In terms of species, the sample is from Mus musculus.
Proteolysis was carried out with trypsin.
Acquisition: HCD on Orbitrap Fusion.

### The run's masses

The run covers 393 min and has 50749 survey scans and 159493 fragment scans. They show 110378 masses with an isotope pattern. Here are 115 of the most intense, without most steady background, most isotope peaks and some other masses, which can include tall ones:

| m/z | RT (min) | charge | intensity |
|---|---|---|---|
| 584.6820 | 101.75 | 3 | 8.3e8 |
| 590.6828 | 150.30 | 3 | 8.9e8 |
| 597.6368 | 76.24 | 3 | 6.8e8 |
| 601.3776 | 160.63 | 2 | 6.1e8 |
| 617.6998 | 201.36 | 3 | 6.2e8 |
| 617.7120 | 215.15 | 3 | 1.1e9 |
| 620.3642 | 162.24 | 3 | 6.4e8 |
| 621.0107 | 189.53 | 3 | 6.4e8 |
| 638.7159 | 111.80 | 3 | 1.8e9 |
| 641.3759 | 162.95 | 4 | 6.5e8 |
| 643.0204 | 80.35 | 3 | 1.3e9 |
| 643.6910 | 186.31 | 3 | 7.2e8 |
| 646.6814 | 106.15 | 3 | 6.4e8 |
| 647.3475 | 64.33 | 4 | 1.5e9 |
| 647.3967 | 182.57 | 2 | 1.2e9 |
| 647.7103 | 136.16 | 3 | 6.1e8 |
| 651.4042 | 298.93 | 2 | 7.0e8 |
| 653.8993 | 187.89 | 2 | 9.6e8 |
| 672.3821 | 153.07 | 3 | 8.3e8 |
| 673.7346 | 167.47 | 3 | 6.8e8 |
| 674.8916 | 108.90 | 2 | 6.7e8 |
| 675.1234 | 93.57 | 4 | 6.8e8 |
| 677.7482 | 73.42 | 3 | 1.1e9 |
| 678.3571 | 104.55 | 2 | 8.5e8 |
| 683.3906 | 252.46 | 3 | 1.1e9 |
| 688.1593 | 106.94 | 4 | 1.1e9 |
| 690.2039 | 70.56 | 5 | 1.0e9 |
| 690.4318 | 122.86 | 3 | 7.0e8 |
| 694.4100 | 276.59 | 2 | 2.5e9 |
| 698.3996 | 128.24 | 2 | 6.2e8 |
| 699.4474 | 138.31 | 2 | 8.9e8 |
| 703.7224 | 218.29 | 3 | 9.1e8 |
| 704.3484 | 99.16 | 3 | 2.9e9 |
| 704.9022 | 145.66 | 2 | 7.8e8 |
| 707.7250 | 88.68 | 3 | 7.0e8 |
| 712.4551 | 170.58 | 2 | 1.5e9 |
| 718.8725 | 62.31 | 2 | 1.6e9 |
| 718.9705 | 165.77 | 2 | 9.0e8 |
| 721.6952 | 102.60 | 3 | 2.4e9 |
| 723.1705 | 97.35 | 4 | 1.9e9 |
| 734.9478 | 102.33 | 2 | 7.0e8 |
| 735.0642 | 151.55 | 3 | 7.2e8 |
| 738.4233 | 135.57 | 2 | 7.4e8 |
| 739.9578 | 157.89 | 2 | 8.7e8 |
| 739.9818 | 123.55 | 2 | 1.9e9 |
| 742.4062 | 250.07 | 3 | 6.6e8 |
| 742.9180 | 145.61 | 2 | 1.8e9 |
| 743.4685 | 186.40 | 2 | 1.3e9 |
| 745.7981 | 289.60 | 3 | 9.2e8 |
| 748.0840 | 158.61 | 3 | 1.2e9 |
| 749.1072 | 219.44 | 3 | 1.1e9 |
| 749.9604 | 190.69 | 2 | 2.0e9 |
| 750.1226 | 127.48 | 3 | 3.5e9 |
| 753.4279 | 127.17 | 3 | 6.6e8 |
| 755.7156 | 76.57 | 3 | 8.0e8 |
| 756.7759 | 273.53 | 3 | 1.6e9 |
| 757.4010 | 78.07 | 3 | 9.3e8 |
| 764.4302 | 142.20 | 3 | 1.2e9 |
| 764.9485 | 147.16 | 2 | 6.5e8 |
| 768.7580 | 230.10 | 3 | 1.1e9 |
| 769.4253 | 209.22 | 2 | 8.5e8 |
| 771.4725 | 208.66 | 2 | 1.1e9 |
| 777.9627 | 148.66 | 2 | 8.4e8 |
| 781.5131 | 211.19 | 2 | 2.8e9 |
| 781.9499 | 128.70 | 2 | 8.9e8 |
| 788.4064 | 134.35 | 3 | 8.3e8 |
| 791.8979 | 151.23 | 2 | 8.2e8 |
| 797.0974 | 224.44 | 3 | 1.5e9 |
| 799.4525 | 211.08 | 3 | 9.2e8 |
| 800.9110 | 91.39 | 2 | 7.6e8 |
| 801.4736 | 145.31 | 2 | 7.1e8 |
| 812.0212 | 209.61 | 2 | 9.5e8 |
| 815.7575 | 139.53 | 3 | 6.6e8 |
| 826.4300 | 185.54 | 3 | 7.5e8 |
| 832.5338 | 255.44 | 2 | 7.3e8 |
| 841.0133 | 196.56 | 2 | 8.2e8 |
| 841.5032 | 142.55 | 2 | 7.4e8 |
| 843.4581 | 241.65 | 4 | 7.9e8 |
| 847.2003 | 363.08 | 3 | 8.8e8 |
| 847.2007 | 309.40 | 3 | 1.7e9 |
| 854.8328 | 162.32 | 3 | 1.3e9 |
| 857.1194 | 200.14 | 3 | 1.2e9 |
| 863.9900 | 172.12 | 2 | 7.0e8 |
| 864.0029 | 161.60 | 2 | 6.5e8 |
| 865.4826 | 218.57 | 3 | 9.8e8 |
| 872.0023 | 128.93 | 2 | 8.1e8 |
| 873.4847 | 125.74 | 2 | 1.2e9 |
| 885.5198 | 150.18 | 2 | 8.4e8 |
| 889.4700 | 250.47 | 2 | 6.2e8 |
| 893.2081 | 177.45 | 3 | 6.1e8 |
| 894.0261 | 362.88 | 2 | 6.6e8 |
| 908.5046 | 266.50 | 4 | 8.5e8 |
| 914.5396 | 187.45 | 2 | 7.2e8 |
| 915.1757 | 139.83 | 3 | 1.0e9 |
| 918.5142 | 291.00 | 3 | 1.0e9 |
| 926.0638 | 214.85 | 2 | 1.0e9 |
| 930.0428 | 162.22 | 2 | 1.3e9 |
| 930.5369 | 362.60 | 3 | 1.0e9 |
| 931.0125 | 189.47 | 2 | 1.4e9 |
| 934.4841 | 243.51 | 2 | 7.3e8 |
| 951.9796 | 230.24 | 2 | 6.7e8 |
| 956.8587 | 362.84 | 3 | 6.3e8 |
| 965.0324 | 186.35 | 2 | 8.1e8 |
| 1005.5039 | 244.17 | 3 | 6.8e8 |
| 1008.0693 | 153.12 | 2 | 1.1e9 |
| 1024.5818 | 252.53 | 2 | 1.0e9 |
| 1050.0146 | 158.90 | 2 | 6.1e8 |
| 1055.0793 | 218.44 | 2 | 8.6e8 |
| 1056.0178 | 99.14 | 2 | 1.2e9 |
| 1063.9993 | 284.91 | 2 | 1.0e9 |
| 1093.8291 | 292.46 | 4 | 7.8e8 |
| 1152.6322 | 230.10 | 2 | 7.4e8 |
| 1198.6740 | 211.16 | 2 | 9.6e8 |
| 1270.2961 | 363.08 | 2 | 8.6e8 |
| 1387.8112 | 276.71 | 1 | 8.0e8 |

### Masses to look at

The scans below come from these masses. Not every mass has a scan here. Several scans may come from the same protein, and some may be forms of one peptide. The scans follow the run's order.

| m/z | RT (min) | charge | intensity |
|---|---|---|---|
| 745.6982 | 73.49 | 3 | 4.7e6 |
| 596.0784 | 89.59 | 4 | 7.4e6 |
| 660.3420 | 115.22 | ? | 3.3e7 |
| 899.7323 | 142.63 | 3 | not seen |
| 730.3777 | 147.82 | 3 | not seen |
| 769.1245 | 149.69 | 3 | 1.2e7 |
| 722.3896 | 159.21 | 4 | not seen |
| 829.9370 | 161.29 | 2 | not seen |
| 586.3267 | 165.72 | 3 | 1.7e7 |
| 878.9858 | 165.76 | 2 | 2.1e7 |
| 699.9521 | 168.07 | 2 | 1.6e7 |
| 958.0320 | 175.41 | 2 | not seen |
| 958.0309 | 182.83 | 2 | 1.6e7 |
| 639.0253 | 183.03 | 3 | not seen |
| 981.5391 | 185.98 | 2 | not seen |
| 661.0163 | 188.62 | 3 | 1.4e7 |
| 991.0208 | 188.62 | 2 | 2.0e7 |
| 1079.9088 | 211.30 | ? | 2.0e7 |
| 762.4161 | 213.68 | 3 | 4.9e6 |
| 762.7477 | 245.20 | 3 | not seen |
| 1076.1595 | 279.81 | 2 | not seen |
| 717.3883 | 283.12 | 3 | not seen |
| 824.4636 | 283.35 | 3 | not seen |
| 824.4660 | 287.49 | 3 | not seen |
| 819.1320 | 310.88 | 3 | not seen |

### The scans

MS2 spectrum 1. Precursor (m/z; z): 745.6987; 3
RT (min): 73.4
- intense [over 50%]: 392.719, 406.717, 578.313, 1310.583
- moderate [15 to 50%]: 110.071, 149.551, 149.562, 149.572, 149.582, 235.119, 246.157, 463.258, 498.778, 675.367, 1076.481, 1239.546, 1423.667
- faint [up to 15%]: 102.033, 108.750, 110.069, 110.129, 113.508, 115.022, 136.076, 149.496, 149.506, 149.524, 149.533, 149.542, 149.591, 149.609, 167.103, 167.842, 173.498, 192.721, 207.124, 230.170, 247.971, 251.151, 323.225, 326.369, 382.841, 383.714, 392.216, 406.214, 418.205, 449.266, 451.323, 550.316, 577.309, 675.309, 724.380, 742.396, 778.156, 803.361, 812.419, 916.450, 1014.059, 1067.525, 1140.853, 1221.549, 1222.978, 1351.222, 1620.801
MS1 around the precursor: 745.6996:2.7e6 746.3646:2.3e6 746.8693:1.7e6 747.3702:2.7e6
Fragment ions: y2 +RA = 246.157; y4 +GD = 418.205; y6 +QE = 675.309; y7 +Q = 803.361; y8 +L = 916.450; y9 +C[+57.0215] = 1076.481; y10 +Y = 1239.546; y11 +A = 1310.583; y12 +L = 1423.667; b2 +[+304.2071]-GS = 449.266; b3 +E = 578.313; b4 +P = 675.367; b5 +H = 812.419; b5 2+ = 406.717; b6 2+ +L = 463.258; b7 2+ +A = 498.778; a3 = 550.316; internal-PH-CO = 207.124; internal-PH = 235.119; internal-HL = 251.151; Imm-H = 110.071; Imm-Y = 136.076
Peptide: [+304.2071]-GSEPHLAYC[+57.0215]LQQEGDRA
Chance of being right: 99%
Could also be: none close

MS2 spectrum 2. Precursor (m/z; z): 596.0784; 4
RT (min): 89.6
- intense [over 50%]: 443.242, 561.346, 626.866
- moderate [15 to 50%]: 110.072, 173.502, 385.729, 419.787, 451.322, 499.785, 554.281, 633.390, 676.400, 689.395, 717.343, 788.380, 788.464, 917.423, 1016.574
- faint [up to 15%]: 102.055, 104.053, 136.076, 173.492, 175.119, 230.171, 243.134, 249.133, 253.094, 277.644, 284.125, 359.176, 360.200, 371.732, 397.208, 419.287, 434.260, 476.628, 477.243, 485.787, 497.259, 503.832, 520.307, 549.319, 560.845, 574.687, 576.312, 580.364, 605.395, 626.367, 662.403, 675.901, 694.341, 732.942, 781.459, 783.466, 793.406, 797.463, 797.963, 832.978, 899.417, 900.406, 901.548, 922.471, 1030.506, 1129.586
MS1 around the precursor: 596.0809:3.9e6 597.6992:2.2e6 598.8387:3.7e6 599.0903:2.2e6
Fragment ions: y1 +R = 175.119; y3 +GQ = 360.200; y4 +H = 497.259; y4 2+ = 249.133; y5 +G = 554.281; y5 2+ = 277.644; y6 +Y = 717.343; y6 2+ = 359.176; y7 +A = 788.380; y8 +E = 917.423; y9 +I = 1030.506; y10 +V = 1129.586; b2 2+ +[+304.2071]-TK[+304.2071] = 419.787; b4 2+ +PA = 503.832; b5 2+ +D = 561.346; b6 2+ +M = 626.866; b7 2+ +V = 676.400; b8 2+ +I = 732.942; b9 2+ +E = 797.463; b10 2+ +A = 832.978; y8-H2O = 899.417; y8-NH3 = 900.406; b9-H2O 2+ = 788.464; internal-IE = 243.134; internal-PAD = 284.125; Imm-E = 102.055; Imm-M = 104.053; Imm-H = 110.072; Imm-Y = 136.076; b9 2+ isotope = 797.963
Peptide: [+304.2071]-TK[+304.2071]PADMVIEAYGHGQR
Chance of being right: 99%
Could also be: none close
Apparently also in the isolation window: [+304.2071]-SQIHDIVLVGGSTR/3 at m/z 596.01, with y5 = 477.243; b2 = 520.307; y6 = 576.312; b3 = 633.390; y7 = 689.395; y9 = 901.548; y10 = 1016.574

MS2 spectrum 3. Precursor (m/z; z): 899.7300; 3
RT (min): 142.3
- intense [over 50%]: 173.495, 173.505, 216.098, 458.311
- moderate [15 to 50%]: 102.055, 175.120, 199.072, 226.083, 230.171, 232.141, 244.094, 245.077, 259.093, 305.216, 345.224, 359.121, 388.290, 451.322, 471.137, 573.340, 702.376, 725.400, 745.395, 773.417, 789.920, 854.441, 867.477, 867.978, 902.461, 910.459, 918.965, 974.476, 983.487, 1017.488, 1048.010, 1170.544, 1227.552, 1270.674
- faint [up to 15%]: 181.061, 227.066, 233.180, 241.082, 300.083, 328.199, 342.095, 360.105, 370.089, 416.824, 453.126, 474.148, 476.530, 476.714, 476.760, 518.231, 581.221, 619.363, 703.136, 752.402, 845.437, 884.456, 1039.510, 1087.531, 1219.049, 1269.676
Fragment ions: y1 +R = 175.120; y2 +G = 232.141; y3 +L = 345.224; y4 +L = 458.311; y5 +D = 573.340; y6 +E = 702.376; y7 +A = 773.417; y8 +E = 902.461; y9 +D = 1017.488; y10 2+ +K[+304.2071] = 725.400; y11 2+ +E = 789.920; y12 2+ +E = 854.441; y13 2+ +E = 918.965; y14 2+ +E = 983.487; y15 2+ +E = 1048.010; y18 2+ +DDE = 1227.552; b2 +NE = 244.094; b3 +D = 359.121; b4 +D = 474.148; y3-NH3 = 328.199; y8-H2O = 884.456; y12-H2O 2+ = 845.437; y13-NH3 2+ = 910.459; y14-H2O 2+ = 974.476; y18-NH3 2+ = 1219.049; b2-H2O = 226.083; b2-NH3 = 227.066; b3-NH3 = 342.095; a2 = 216.098; internal-EE-H2O = 241.082; internal-ED = 245.077; internal-EE = 259.093; internal-EDD = 360.105; Imm-E = 102.055; cleaved tag = 305.216
Peptide: NEDDEEEEEEK[+304.2071]DEAEDLLGR
Chance of being right: 99%
Could also be: none close

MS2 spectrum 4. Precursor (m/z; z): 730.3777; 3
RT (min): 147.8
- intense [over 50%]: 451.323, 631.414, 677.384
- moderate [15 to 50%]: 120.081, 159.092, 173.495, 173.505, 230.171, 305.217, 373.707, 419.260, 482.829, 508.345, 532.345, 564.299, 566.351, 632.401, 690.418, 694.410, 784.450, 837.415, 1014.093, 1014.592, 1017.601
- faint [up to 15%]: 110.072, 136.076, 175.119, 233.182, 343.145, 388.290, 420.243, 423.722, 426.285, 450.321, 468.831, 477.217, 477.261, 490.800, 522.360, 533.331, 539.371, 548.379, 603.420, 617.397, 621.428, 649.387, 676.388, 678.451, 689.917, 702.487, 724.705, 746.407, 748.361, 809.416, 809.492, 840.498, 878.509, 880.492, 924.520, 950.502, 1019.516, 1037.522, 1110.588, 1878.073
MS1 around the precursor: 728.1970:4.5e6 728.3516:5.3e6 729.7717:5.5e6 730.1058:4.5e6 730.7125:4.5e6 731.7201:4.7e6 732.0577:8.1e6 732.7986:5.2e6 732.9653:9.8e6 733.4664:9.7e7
Fragment ions: y1 +K[+304.2071] = 451.323; y2 +D = 566.351; y3 +Q = 694.410; y4 +W = 880.492; b1 +[+304.2071]-D = 420.243; b3 +SG = 564.299; b4 +I = 677.384; b5 +C[+57.0215] = 837.415; b6 +I = 950.502; y10-NH3 2+ = 748.361; b7-H2O = 1019.516; a4 = 649.387; a5 = 809.416; precursor-NH3 3+ = 724.705; Imm-W = 159.092; cleaved tag = 305.217
Peptide: [+304.2071]-DSGIC[+57.0215]ISASNWQDK[+304.2071]
Chance of being right: 99%
Could also be: none close
Apparently also in the isolation window: [+304.2071]-K[+304.2071]GGILADDMGLGK[+304.2071]/3 at m/z 729.77, with y2 = 508.345; y3 = 621.428; y4 = 678.451; y5 = 809.492; y6 = 924.520; y8 = 1110.588

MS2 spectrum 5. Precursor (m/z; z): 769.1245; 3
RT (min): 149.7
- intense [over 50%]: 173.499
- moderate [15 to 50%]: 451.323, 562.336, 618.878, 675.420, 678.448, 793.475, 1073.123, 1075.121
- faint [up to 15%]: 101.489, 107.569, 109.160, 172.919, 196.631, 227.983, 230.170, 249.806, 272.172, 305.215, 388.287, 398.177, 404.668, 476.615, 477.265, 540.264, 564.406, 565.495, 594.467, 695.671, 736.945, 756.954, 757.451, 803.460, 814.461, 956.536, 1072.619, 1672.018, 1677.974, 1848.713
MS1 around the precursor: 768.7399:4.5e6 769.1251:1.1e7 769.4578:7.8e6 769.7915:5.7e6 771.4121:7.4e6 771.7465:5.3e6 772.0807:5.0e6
Fragment ions: y1 +K[+304.2071] = 451.323; y2 +I = 564.406; y3 +N = 678.448; y4 +N[+0.9840] = 793.475; y5 +Y = 956.536; b2 +[+304.2071]-GD = 477.265; b5 2+ +K[+304.2071]VD = 562.336; b6 2+ +I = 618.878; b7 2+ +L = 675.420; b8 2+ +Y = 756.954; b9 2+ +N[+0.9840] = 814.461; cleaved tag = 305.215; b8 2+ isotope = 757.451
Peptide: [+304.2071]-GDK[+304.2071]VDILYN[+0.9840]NIK[+304.2071]
Chance of being right: 99%
Could also be: none close

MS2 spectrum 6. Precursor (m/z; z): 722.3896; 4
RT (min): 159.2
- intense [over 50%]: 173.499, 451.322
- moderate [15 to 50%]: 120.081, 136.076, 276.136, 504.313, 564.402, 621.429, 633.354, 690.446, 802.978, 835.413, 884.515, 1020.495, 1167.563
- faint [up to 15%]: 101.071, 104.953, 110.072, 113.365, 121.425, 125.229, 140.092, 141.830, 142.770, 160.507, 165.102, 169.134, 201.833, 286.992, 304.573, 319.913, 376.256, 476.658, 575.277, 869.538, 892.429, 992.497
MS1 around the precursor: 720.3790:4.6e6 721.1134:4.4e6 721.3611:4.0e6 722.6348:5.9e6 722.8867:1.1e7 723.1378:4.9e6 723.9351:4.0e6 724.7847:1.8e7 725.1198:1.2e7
Fragment ions: no ion series assigned
Peptide: no peptide assigned
Some peaks fit a peptide that may have been co-isolated: [+304.2071]-AGAESDGQFQFTGIK[+304.2071]/3 at m/z 722.05, with y1 = 451.322; b3 = 504.313; y2 = 564.402; y3 = 621.429; b4 = 633.354; b6 = 835.413; y5 = 869.538; b7 = 892.429; b8 = 1020.495; b9 = 1167.563

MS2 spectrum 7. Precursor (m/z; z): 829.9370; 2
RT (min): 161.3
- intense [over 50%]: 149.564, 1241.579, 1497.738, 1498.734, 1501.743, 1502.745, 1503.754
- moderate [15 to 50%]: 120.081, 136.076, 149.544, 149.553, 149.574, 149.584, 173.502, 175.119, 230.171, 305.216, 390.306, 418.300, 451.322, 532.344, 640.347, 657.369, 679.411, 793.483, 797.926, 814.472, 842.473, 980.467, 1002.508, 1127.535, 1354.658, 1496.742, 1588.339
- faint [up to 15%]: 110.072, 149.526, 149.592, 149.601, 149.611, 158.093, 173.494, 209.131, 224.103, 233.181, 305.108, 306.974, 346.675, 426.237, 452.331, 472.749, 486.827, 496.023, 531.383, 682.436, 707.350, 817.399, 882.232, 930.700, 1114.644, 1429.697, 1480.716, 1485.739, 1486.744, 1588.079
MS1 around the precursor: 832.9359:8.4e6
Fragment ions: y1 +R = 175.119; y7 = 657.369; y8 +C[+57.0215] = 817.399; y9 +Y = 980.467; y10 +F = 1127.535; y11 +N = 1241.579; b1 +[+304.2071]-I = 418.300; b2 +N = 532.344; b3 +F = 679.411; b4 +Y = 842.473; b5 +C[+57.0215] = 1002.508; y1-NH3 = 158.093; y7-NH3 = 640.347; a1 = 390.306; internal-PGSAL = 426.237; Imm-F = 120.081; Imm-Y = 136.076; cleaved tag = 305.216
Peptide: [+304.2071]-INFYC[+57.0215]PGSALGR
Chance of being right: 99%
Could also be: none close

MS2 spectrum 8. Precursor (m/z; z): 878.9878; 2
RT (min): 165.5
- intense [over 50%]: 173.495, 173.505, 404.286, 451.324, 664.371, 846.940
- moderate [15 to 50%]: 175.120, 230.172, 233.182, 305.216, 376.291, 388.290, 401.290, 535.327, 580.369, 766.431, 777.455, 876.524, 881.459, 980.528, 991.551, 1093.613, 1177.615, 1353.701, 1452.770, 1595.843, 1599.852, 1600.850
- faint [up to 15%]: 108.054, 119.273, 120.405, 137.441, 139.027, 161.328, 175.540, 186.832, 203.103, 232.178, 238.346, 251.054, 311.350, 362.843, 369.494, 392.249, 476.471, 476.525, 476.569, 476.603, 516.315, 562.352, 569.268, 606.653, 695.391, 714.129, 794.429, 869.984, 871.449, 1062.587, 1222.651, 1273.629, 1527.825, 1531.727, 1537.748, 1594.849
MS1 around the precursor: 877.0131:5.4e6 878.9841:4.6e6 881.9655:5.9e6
Fragment ions: y1 +K[+304.2071] = 451.324; y2 +E = 580.369; y3 +D = 695.391; y4 +A = 766.431; y5 +D = 881.459; y6 +V = 980.528; y7 +I = 1093.613; y8 +E = 1222.651; y9 +M = 1353.701; b1 +[+304.2071]-V = 404.286; b2 +M = 535.327; b3 +E = 664.371; b4 +I = 777.455; b5 +V = 876.524; b6 +D = 991.551; b7 +A = 1062.587; b8 +D = 1177.615; y2-H2O = 562.352; a1 = 376.291; precursor-H2O 2+ = 869.984; cleaved tag = 305.216
Peptide: [+304.2071]-VMEIVDADEK[+304.2071]
Chance of being right: 99%
Could also be: none close

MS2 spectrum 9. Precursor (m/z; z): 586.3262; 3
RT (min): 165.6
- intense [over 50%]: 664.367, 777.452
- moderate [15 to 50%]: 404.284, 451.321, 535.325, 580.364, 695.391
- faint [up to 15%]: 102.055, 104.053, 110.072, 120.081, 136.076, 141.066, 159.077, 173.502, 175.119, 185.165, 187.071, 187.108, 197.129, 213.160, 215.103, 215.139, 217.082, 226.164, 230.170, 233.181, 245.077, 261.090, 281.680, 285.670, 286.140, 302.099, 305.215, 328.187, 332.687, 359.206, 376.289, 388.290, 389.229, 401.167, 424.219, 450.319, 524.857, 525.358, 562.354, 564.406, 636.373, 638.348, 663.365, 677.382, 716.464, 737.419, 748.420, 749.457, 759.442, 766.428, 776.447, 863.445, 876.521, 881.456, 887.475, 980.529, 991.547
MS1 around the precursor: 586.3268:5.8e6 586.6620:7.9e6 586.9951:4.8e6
The same neutral mass as scan 8, at another charge and at about the same time. Shared peaks include scan 8's b5, b6, y1, y2, y3, y4, y5 and y6.
Fragment ions: y1 +K[+304.2071] = 451.321; y1 2+ = 226.164; y2 +E = 580.364; y3 +D = 695.391; y4 +A = 766.428; y5 +D = 881.456; y6 +V = 980.529; b1 +[+304.2071]-V = 404.284; b2 +M = 535.325; b3 +E = 664.367; b4 +I = 777.452; b5 +V = 876.521; b6 +D = 991.547; y2-H2O = 562.354; y2-H2O 2+ = 281.680; y3-H2O = 677.382; y4-H2O = 748.420; y5-H2O = 863.445; b4-H2O = 759.442; a1 = 376.289; a3 = 636.373; a4 = 749.457; internal-DA-CO = 159.077; internal-IV-CO = 185.165; internal-DA = 187.071; internal-VD-CO = 187.108; internal-IV = 213.160; internal-VD = 215.103; internal-DE-CO = 217.082; internal-DE = 245.077; internal-ME = 261.090; internal-VDA = 286.140; internal-DAD = 302.099; internal-IVD = 328.187; internal-VDAD = 401.167; Imm-E = 102.055; Imm-M = 104.053; cleaved tag = 305.215
Peptide: [+304.2071]-VMEIVDADEK[+304.2071]
Chance of being right: 99%
Could also be: none close

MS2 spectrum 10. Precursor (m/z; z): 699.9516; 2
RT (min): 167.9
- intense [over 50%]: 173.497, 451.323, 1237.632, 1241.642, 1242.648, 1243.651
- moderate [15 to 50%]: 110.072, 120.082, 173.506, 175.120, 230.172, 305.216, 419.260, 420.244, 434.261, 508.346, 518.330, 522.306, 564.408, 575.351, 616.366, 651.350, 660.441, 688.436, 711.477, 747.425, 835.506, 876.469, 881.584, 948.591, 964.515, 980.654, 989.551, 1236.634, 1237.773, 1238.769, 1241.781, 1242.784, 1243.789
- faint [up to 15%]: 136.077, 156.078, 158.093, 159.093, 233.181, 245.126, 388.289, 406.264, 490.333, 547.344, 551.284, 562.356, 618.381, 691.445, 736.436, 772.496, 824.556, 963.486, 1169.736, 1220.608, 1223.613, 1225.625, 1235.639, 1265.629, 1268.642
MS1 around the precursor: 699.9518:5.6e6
Fragment ions: y1 +K[+304.2071] = 451.323; y2 +L = 564.408; y3 +F = 711.477; y4 +I = 824.556; y5 +G = 881.584; y6 +V = 980.654; b1 +[+304.2071]-N = 419.260; b2 +V = 518.330; b3 +G = 575.351; b4 +I = 688.436; b5 +F = 835.506; b6 +L = 948.591; a2 = 490.333; a4 = 660.441; precursor-NH3 2+ = 691.445; Imm-F = 120.082; cleaved tag = 305.216
Peptide: [+304.2071]-NVGIFLK[+304.2071]
Chance of being right: 99%
Could also be: none close
Apparently also in the isolation window: [+304.2071]-EIAEELFSR/2 at m/z 699.39, with y1 = 175.120; y4 = 522.306; b2 = 547.344; b3 = 618.381; y5 = 651.350; b4 = 747.425; b5 = 876.469; y8 = 964.515; b6 = 989.551

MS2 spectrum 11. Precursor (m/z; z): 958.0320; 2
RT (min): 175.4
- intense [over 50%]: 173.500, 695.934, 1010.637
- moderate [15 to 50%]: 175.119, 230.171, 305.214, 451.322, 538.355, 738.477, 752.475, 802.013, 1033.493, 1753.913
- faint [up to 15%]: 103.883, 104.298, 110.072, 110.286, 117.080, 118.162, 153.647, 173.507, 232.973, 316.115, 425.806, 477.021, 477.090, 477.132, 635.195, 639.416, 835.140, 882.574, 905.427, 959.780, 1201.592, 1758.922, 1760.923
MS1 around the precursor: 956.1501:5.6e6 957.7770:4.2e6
Fragment ions: y1 +R = 175.119; y8 = 882.574; y10 +GA = 1010.637; b6 = 905.427; b8 +GA = 1033.493; b10 +PA = 1201.592; cleaved tag = 305.214
Peptide: [+304.2071]-GNENAN[+0.9840]GAPAITLLVR
Chance of being right: 70%
Could also be: none close

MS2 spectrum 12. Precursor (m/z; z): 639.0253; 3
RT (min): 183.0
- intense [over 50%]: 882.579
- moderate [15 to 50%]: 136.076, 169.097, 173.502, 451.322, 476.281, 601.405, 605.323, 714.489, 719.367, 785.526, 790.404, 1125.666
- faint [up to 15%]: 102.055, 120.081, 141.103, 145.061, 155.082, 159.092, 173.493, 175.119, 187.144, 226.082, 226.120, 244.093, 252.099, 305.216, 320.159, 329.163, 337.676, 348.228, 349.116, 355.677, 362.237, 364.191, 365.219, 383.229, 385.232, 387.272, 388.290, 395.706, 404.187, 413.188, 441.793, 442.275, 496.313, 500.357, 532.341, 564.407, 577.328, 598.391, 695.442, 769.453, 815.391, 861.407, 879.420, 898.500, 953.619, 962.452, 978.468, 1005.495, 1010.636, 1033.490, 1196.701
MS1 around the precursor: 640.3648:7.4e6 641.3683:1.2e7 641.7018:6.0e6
Fragment ions: y1 +R = 175.119; y3 +LV = 387.272; y4 +L = 500.357; y5 +T = 601.405; y6 +I = 714.489; y7 +A = 785.526; y8 +P = 882.579; y8 2+ = 441.793; y9 +A = 953.619; y10 +G = 1010.636; y11 +N[+0.9840] = 1125.666; y12 +A = 1196.701; b1 +[+304.2071]-G = 362.237; b2 +N = 476.281; b3 +E = 605.323; b4 +N = 719.367; b5 +A = 790.404; b7 +N[+0.9840]G = 962.452; b8 +A = 1033.490; a3 = 577.328; a8 = 1005.495; internal-AP-CO = 141.103; internal-AP = 169.097; internal-NE-H2O = 226.082; internal-GAP = 226.120; internal-NE = 244.093; internal-PAIT = 383.229; internal-PAITL = 496.313; Imm-E = 102.055; cleaved tag = 305.216
Peptide: [+304.2071]-GNENAN[+0.9840]GAPAITLLVR
Chance of being right: 99%
Could also be: none close

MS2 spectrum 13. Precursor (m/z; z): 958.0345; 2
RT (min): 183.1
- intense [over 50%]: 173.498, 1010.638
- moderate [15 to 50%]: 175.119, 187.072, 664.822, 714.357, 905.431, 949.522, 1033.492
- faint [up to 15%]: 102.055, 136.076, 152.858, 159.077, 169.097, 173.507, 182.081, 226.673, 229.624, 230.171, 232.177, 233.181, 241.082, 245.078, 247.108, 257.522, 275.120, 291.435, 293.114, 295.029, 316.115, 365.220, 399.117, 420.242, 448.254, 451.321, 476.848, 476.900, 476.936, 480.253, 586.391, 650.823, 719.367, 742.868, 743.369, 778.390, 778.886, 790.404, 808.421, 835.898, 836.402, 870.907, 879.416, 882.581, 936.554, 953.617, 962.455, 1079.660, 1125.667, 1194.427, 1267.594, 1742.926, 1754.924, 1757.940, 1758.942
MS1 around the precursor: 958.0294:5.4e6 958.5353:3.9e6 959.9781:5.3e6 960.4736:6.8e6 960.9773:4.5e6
Same neutral mass as scan 12, in a different charge state and at about the same time. The peaks in common include scan 12's b5, b7, b8, y1, y8, y9, y10 and y11.
Fragment ions: y1 +R = 175.119; y8 = 882.581; y9 +A = 953.617; y10 +G = 1010.638; y11 +N[+0.9840] = 1125.667; b4 = 719.367; b5 +A = 790.404; b6 +N[+0.9840] = 905.431; b7 +G = 962.455; b8 +A = 1033.492; precursor-NH3 2+ = 949.522; Imm-E = 102.055
Peptide: [+304.2071]-GNENAN[+0.9840]GAPAITLLVR
Chance of being right: 80%
Could also be: none close

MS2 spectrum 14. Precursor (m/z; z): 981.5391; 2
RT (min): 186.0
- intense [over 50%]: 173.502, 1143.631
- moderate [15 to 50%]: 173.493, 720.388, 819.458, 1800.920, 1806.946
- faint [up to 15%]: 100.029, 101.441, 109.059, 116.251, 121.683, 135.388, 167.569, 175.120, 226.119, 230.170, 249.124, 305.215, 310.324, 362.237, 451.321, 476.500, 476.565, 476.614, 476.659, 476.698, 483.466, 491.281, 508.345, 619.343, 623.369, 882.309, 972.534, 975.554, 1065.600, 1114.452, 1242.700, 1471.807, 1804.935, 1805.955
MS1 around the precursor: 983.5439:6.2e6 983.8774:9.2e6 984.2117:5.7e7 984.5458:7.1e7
Fragment ions: y1 +R = 175.120; y10 = 1143.631; y11 +V = 1242.700; y13 +QT = 1471.807; b1 +[+304.2071]-G = 362.237; b2 +E = 491.281; b3 +Q = 619.343; b4 +T = 720.388; b5 +V = 819.458; precursor-H2O 2+ = 972.534; cleaved tag = 305.215
Peptide: [+304.2071]-GEQTVPALNLQNAFR
Chance of being right: 99%
Could also be: none close

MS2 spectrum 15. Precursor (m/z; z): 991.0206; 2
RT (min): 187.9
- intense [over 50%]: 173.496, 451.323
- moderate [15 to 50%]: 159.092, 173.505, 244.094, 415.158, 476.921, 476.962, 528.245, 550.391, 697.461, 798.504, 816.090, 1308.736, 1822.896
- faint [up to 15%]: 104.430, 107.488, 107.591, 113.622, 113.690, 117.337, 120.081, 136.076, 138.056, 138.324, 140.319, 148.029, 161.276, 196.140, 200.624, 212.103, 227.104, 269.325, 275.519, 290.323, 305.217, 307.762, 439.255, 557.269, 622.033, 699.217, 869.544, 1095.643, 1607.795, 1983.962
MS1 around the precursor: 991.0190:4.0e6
Fragment ions: y1 +K[+304.2071] = 451.323; y2 +V = 550.391; y3 +F = 697.461; y4 +T = 798.504; y5 +A = 869.544; y7 +PE = 1095.643; b2 +NE = 244.094; b4 +GN = 415.158; b5 +I = 528.245; Imm-F = 120.081; cleaved tag = 305.217
Peptide: NEGNIFPNPEATFVK[+304.2071]
Chance of being right: 99%
Could also be: none close

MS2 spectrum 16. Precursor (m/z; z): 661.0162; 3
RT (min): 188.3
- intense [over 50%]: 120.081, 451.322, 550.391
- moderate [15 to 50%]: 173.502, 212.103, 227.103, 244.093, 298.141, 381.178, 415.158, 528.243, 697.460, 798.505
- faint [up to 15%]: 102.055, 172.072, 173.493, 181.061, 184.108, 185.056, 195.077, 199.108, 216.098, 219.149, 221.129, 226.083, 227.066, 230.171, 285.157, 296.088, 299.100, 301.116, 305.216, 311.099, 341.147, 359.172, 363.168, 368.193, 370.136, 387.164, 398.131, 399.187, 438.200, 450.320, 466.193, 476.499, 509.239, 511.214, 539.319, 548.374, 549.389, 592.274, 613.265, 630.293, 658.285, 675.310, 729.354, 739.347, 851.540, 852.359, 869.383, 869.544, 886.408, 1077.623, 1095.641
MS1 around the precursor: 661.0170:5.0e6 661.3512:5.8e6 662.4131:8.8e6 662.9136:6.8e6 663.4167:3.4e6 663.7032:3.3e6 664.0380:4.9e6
The same neutral mass as scan 15, at another charge and at about the same time. Shared peaks include scan 15's b4, b5, y1, y2, y3, y4, y5 and y7.
Fragment ions: y1 +K[+304.2071] = 451.322; y2 +V = 550.391; y3 +F = 697.460; y4 +T = 798.505; y5 +A = 869.544; y7 +PE = 1095.641; b2 +NE = 244.093; b3 +G = 301.116; b4 +N = 415.158; b5 +I = 528.243; b6 +F = 675.310; b8 +PN = 886.408; y5-H2O = 851.540; y7-H2O = 1077.623; y7-H2O 2+ = 539.319; b2-H2O = 226.083; b2-NH3 = 227.066; b4-NH3 = 398.131; b5-NH3 = 511.214; b6-NH3 = 658.285; b8-NH3 = 869.383; a2 = 216.098; a4 = 387.164; internal-GN = 172.072; internal-PN-CO = 184.108; internal-PE-CO = 199.108; internal-PN = 212.103; internal-PE = 227.103; internal-GNI = 285.157; internal-PEA = 298.141; internal-NPE = 341.147; internal-FPN = 359.172; internal-PEAT = 399.187; internal-PNPE = 438.200; internal-PNPEA = 509.239; Imm-E = 102.055; Imm-F = 120.081; cleaved tag = 305.216
Peptide: NEGNIFPNPEATFVK[+304.2071]
Chance of being right: 99%
Could also be: none close

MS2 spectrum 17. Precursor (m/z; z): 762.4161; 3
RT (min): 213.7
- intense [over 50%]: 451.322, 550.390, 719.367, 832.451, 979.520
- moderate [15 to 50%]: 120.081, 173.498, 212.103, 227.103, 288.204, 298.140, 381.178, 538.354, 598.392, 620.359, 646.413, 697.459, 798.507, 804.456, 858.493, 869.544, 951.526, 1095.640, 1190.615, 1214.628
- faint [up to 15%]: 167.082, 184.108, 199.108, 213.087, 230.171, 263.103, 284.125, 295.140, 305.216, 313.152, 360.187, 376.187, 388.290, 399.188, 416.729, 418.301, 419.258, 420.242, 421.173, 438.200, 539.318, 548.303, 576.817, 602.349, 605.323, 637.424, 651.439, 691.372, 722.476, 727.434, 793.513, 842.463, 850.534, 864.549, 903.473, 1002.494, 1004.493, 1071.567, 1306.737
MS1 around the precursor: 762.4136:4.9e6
Against scan 16, the neutral mass is about 304.20 Da heavier. Shared peaks include scan 16's y1, y2, y3, y4, y5 and y7. Moved by the same mass: scan 16's b2 to 548.303, b3 to 605.323, b4 to 719.367, b5 to 832.451, b6 to 979.520.
Fragment ions: y1 +K[+304.2071] = 451.322; y2 +V = 550.390; y3 +F = 697.459; y4 +T = 798.507; y5 +A = 869.544; y7 +PE = 1095.640; y9 +PN = 1306.737; b1 +[+304.2071]-N = 419.258; b2 +E = 548.303; b3 +G = 605.323; b4 +N = 719.367; b5 +I = 832.451; b6 +F = 979.520; b8 +PN = 1190.615; y7-H2O 2+ = 539.318; a4 = 691.372; a5 = 804.456; a6 = 951.526; internal-PN-CO = 184.108; internal-PE-CO = 199.108; internal-PN = 212.103; internal-PE = 227.103; internal-PEA = 298.140; internal-PEAT = 399.188; internal-PNPE = 438.200; Imm-F = 120.081; cleaved tag = 305.216
Peptide: [+304.2071]-NEGNIFPNPEATFVK[+304.2071]
Chance of being right: 99%
Could also be: none close

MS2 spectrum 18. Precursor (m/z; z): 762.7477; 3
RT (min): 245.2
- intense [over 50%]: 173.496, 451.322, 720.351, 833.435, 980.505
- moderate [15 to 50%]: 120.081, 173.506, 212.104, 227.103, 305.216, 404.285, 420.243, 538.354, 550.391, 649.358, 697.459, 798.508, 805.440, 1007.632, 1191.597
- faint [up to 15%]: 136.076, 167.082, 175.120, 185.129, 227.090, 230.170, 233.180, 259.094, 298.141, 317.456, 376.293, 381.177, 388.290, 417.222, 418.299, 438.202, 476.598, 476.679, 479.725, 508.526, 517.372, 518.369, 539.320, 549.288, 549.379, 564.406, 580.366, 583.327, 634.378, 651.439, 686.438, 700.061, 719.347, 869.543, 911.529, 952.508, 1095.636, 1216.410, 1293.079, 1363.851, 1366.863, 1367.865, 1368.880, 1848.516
Compared with scan 17, the neutral mass is about 0.99 Da heavier. Recurring here: that scan's y1, y2, y3, y4, y5 and y7. Shifted by that mass: scan 17's b1 to 420.243, b2 to 549.288, b4 to 720.351, b5 to 833.435, b6 to 980.505.
Fragment ions: y1 +K[+304.2071] = 451.322; y2 +V = 550.391; y3 +F = 697.459; y4 +T = 798.508; y5 +A = 869.543; y7 +PE = 1095.636; b1 +[+304.2071]-N[+0.9840] = 420.243; b2 +E = 549.288; b4 +GN = 720.351; b5 +I = 833.435; b6 +F = 980.505; b8 +PN = 1191.597; y7-H2O 2+ = 539.320; a5 = 805.440; a6 = 952.508; internal-PN = 212.104; internal-PE = 227.103; internal-PEA = 298.141; internal-PNPE = 438.202; Imm-F = 120.081; cleaved tag = 305.216
Peptide: [+304.2071]-N[+0.9840]EGNIFPNPEATFVK[+304.2071]
Chance of being right: 99%
Could also be: none close

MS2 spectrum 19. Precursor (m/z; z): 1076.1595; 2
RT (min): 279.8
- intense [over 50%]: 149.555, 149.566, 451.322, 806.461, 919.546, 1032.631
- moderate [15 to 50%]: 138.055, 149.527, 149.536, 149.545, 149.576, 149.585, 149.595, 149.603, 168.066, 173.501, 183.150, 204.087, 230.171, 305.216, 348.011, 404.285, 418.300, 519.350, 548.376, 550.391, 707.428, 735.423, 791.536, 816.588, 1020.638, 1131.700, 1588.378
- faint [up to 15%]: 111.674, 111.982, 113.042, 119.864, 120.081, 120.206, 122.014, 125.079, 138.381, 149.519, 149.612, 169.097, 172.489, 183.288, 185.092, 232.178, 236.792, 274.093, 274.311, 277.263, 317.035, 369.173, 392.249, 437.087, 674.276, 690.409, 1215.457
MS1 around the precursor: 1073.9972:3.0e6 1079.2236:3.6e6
Fragment ions: y1 +K[+304.2071] = 451.322; y2 +V = 550.391; y4 +QL = 791.536; y6 +TQ = 1020.638; b1 +[+304.2071]-I = 418.300; b2 +T = 519.350; b4 +SE = 735.423; b5 +A = 806.461; b6 +L = 919.546; b7 +L = 1032.631; b8 +V = 1131.700; a4 = 707.428; cleaved tag = 305.216
Peptide: [+304.2071]-ITSEALLVTQQLVK[+304.2071]
Chance of being right: 90%
Could also be: none close

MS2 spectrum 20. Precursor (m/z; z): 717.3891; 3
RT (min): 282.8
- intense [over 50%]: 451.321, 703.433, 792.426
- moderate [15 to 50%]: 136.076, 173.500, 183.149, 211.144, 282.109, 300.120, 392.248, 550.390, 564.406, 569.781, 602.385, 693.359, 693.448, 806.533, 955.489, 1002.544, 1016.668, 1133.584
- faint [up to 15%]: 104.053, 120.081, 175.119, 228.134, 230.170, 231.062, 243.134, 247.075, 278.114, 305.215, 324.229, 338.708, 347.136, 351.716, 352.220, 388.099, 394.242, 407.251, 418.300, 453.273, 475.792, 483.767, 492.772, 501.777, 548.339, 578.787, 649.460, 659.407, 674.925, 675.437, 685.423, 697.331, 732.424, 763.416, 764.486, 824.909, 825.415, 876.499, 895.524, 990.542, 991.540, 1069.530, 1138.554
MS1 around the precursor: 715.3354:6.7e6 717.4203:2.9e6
Fragment ions: y1 +K[+304.2071] = 451.321; y2 +V = 550.390; y3 +V = 649.460; y4 +D = 764.486; y5 +M = 895.524; b1 +[+304.2071]-I = 418.300; b3 +C[+57.0215]D = 693.359; b4 +V = 792.426; b5 +Y = 955.489; b6 +N = 1069.530; b7-H2O = 1138.554; Imm-M = 104.053; Imm-Y = 136.076; cleaved tag = 305.215
Peptide: [+304.2071]-IC[+57.0215]DVYNSVMDVVK[+304.2071]
Chance of being right: 99%
Could also be: none close
Apparently also in the isolation window: [+304.2071]-SPLTPSDMPLLELK[+304.2071]/3 at m/z 717.09, with y2 = 564.406; b3 = 602.385; y3 = 693.448; b4 = 703.433; y4 = 806.533; b7 = 1002.544; y6 = 1016.668; b8 = 1133.584

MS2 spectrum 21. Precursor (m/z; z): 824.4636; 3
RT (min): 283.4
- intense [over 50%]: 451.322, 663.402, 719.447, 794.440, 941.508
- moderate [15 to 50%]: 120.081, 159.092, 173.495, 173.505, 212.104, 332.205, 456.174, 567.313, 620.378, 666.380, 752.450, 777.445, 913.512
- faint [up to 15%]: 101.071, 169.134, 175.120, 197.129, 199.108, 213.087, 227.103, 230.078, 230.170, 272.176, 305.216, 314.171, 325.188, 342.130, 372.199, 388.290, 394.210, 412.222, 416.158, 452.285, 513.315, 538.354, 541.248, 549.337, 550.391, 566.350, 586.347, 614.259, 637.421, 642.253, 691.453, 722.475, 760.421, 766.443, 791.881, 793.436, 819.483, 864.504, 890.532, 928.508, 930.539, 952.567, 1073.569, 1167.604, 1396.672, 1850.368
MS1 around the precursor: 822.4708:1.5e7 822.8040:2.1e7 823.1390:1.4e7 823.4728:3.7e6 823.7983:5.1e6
Fragment ions: y1 +K[+304.2071] = 451.322; y2 +V = 550.391; y3 +S = 637.421; y4 +D = 752.450; y6 +TV = 952.567; b2 +[+304.2071]-LM = 549.337; b3 +A = 620.378; b4 +V = 719.447; b6 +PN = 930.539; b6-NH3 = 913.512; a4 = 691.453; internal-PNL = 325.188; internal-PNLS = 412.222; cleaved tag = 305.216
Peptide: [+304.2071]-LMAVPNLSM[+15.9949]LETVDSVK[+304.2071]
Chance of being right: 99%
Could also be: none close

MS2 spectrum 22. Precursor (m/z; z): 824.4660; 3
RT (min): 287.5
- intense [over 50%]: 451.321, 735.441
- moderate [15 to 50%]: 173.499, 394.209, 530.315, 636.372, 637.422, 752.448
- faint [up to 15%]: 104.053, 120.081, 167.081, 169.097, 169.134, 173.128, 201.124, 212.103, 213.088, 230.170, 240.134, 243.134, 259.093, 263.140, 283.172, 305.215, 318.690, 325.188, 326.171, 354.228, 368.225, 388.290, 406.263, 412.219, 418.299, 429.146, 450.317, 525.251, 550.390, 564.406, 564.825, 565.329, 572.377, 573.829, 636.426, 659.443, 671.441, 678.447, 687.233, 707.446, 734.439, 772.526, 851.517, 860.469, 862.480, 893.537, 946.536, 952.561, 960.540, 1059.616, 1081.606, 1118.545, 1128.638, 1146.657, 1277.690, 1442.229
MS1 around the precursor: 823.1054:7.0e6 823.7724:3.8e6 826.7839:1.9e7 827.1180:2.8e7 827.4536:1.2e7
The same precursor as scan 21, but 4 min later. A modification may sit on another residue here, which would move the fragments between the two sites. Shared peaks include that scan's y1, y2, y3, y4 and y6.
Fragment ions: y1 +K[+304.2071] = 451.321; y2 +V = 550.390; y3 +S = 637.422; y4 +D = 752.448; y5 +V = 851.517; y6 +T = 952.561; y7 +E = 1081.606; b1 +[+304.2071]-L = 418.299; b2 +M[+15.9949] = 565.329; b3 +A = 636.372; b4 +V = 735.441; b6 +PN = 946.536; b7 +L = 1059.616; b8 +S = 1146.657; b9 +M = 1277.690; y4-H2O = 734.439; y13-NH3 2+ = 860.469; b3-CH4SO = 572.377; b4-CH4SO = 671.441; b8-H2O = 1128.638; a4 = 707.446; internal-LS-CO = 173.128; internal-LS = 201.124; internal-PN = 212.103; internal-LE = 243.134; internal-PNL = 325.188; internal-PNLS = 412.219; Imm-M = 104.053; cleaved tag = 305.215
Peptide: [+304.2071]-LM[+15.9949]AVPNLSMLETVDSVK[+304.2071]
Chance of being right: 99%
Could also be: none close

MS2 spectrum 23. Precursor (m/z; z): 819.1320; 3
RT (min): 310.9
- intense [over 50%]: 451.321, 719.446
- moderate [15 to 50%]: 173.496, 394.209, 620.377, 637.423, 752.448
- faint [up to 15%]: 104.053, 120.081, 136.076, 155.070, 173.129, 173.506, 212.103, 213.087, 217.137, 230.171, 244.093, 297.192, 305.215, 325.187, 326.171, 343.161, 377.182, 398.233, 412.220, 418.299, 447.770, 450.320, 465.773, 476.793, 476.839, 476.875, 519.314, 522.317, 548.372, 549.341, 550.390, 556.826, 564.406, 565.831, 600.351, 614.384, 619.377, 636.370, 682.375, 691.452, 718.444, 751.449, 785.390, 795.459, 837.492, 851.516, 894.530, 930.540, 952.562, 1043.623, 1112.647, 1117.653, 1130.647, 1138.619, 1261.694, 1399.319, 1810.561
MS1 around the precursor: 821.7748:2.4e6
Compared with scan 21, the neutral mass is about 15.99 Da lighter. The peaks in common include scan 21's b3, b4, b6, y1, y2, y3, y4 and y6.
Fragment ions: y1 +K[+304.2071] = 451.321; y2 +V = 550.390; y3 +S = 637.423; y4 +D = 752.448; y5 +V = 851.516; y6 +T = 952.562; b1 +[+304.2071]-L = 418.299; b2 +M = 549.341; b3 +A = 620.377; b4 +V = 719.446; b6 +PN = 930.540; b7 +L = 1043.623; b9 +SM = 1261.694; b8-H2O = 1112.647; a4 = 691.452; internal-PN = 212.103; internal-PNL = 325.187; internal-PNLS = 412.220; Imm-M = 104.053; cleaved tag = 305.215
Peptide: [+304.2071]-LMAVPNLSMLETVDSVK[+304.2071]
Chance of being right: 99%
Could also be: none close

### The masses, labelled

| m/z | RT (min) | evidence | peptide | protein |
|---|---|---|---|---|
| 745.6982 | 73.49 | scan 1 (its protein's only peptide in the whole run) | [+304.2071]-GSEPHLAYC[+57.0215]LQQEGDRA | Smpd2 (rests on one peptide) |
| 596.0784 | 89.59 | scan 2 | [+304.2071]-TK[+304.2071]PADMVIEAYGHGQR | Plpbp |
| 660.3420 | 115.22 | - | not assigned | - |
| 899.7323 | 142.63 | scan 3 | NEDDEEEEEEK[+304.2071]DEAEDLLGR | Supt16h |
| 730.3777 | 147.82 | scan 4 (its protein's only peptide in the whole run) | [+304.2071]-DSGIC[+57.0215]ISASNWQDK[+304.2071] | Samd4a (rests on one peptide) |
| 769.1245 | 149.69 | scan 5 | [+304.2071]-GDK[+304.2071]VDILYN[+0.9840]NIK[+304.2071] | Supt16h |
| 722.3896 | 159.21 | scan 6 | not assigned | - |
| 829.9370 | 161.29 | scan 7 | [+304.2071]-INFYC[+57.0215]PGSALGR | Supt16h |
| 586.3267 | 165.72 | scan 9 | [+304.2071]-VMEIVDADEK[+304.2071] | Supt16h |
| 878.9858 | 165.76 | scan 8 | [+304.2071]-VMEIVDADEK[+304.2071] | Supt16h |
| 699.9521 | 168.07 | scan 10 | [+304.2071]-NVGIFLK[+304.2071] | Supt16h |
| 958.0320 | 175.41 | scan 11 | [+304.2071]-GNENAN[+0.9840]GAPAITLLVR (uncertain) | Supt16h, if the peptide is right |
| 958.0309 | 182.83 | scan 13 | [+304.2071]-GNENAN[+0.9840]GAPAITLLVR (uncertain) | Supt16h, if the peptide is right |
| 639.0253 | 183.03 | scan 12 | [+304.2071]-GNENAN[+0.9840]GAPAITLLVR | Supt16h |
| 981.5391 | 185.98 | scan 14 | [+304.2071]-GEQTVPALNLQNAFR | Supt16h |
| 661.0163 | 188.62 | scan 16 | NEGNIFPNPEATFVK[+304.2071] | Supt16h |
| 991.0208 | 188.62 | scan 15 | NEGNIFPNPEATFVK[+304.2071] | Supt16h |
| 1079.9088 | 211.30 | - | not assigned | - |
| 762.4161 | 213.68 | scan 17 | [+304.2071]-NEGNIFPNPEATFVK[+304.2071] | Supt16h |
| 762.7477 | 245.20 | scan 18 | [+304.2071]-N[+0.9840]EGNIFPNPEATFVK[+304.2071] | Supt16h |
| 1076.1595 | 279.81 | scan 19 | [+304.2071]-ITSEALLVTQQLVK[+304.2071] | Cand1 |
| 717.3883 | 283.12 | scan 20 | [+304.2071]-IC[+57.0215]DVYNSVMDVVK[+304.2071] | Supt16h |
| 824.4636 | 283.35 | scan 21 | [+304.2071]-LMAVPNLSM[+15.9949]LETVDSVK[+304.2071] | Plpbp |
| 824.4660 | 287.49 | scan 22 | [+304.2071]-LM[+15.9949]AVPNLSMLETVDSVK[+304.2071] | Plpbp |
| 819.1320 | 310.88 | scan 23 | [+304.2071]-LMAVPNLSMLETVDSVK[+304.2071] | Plpbp |

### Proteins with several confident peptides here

- Scans 2, 21, 22 and 23: 2 peptides of Pyridoxal phosphate homeostasis protein (Plpbp, Q9Z2Y8). These scans cover residues 48-63 and 105-121 of its 274 residues.
- Scans 3, 5, 7, 8, 9, 10, 12, 14, 15, 16, 17, 18 and 20: 9 peptides of FACT complex subunit SPT16 (Supt16h, Q920B9). These scans cover residues 93-108, 202-211, 322-334, 427-453, 570-596, 609-623 and 694-705 of its 1047 residues. Scans 11 and 13 may belong here too.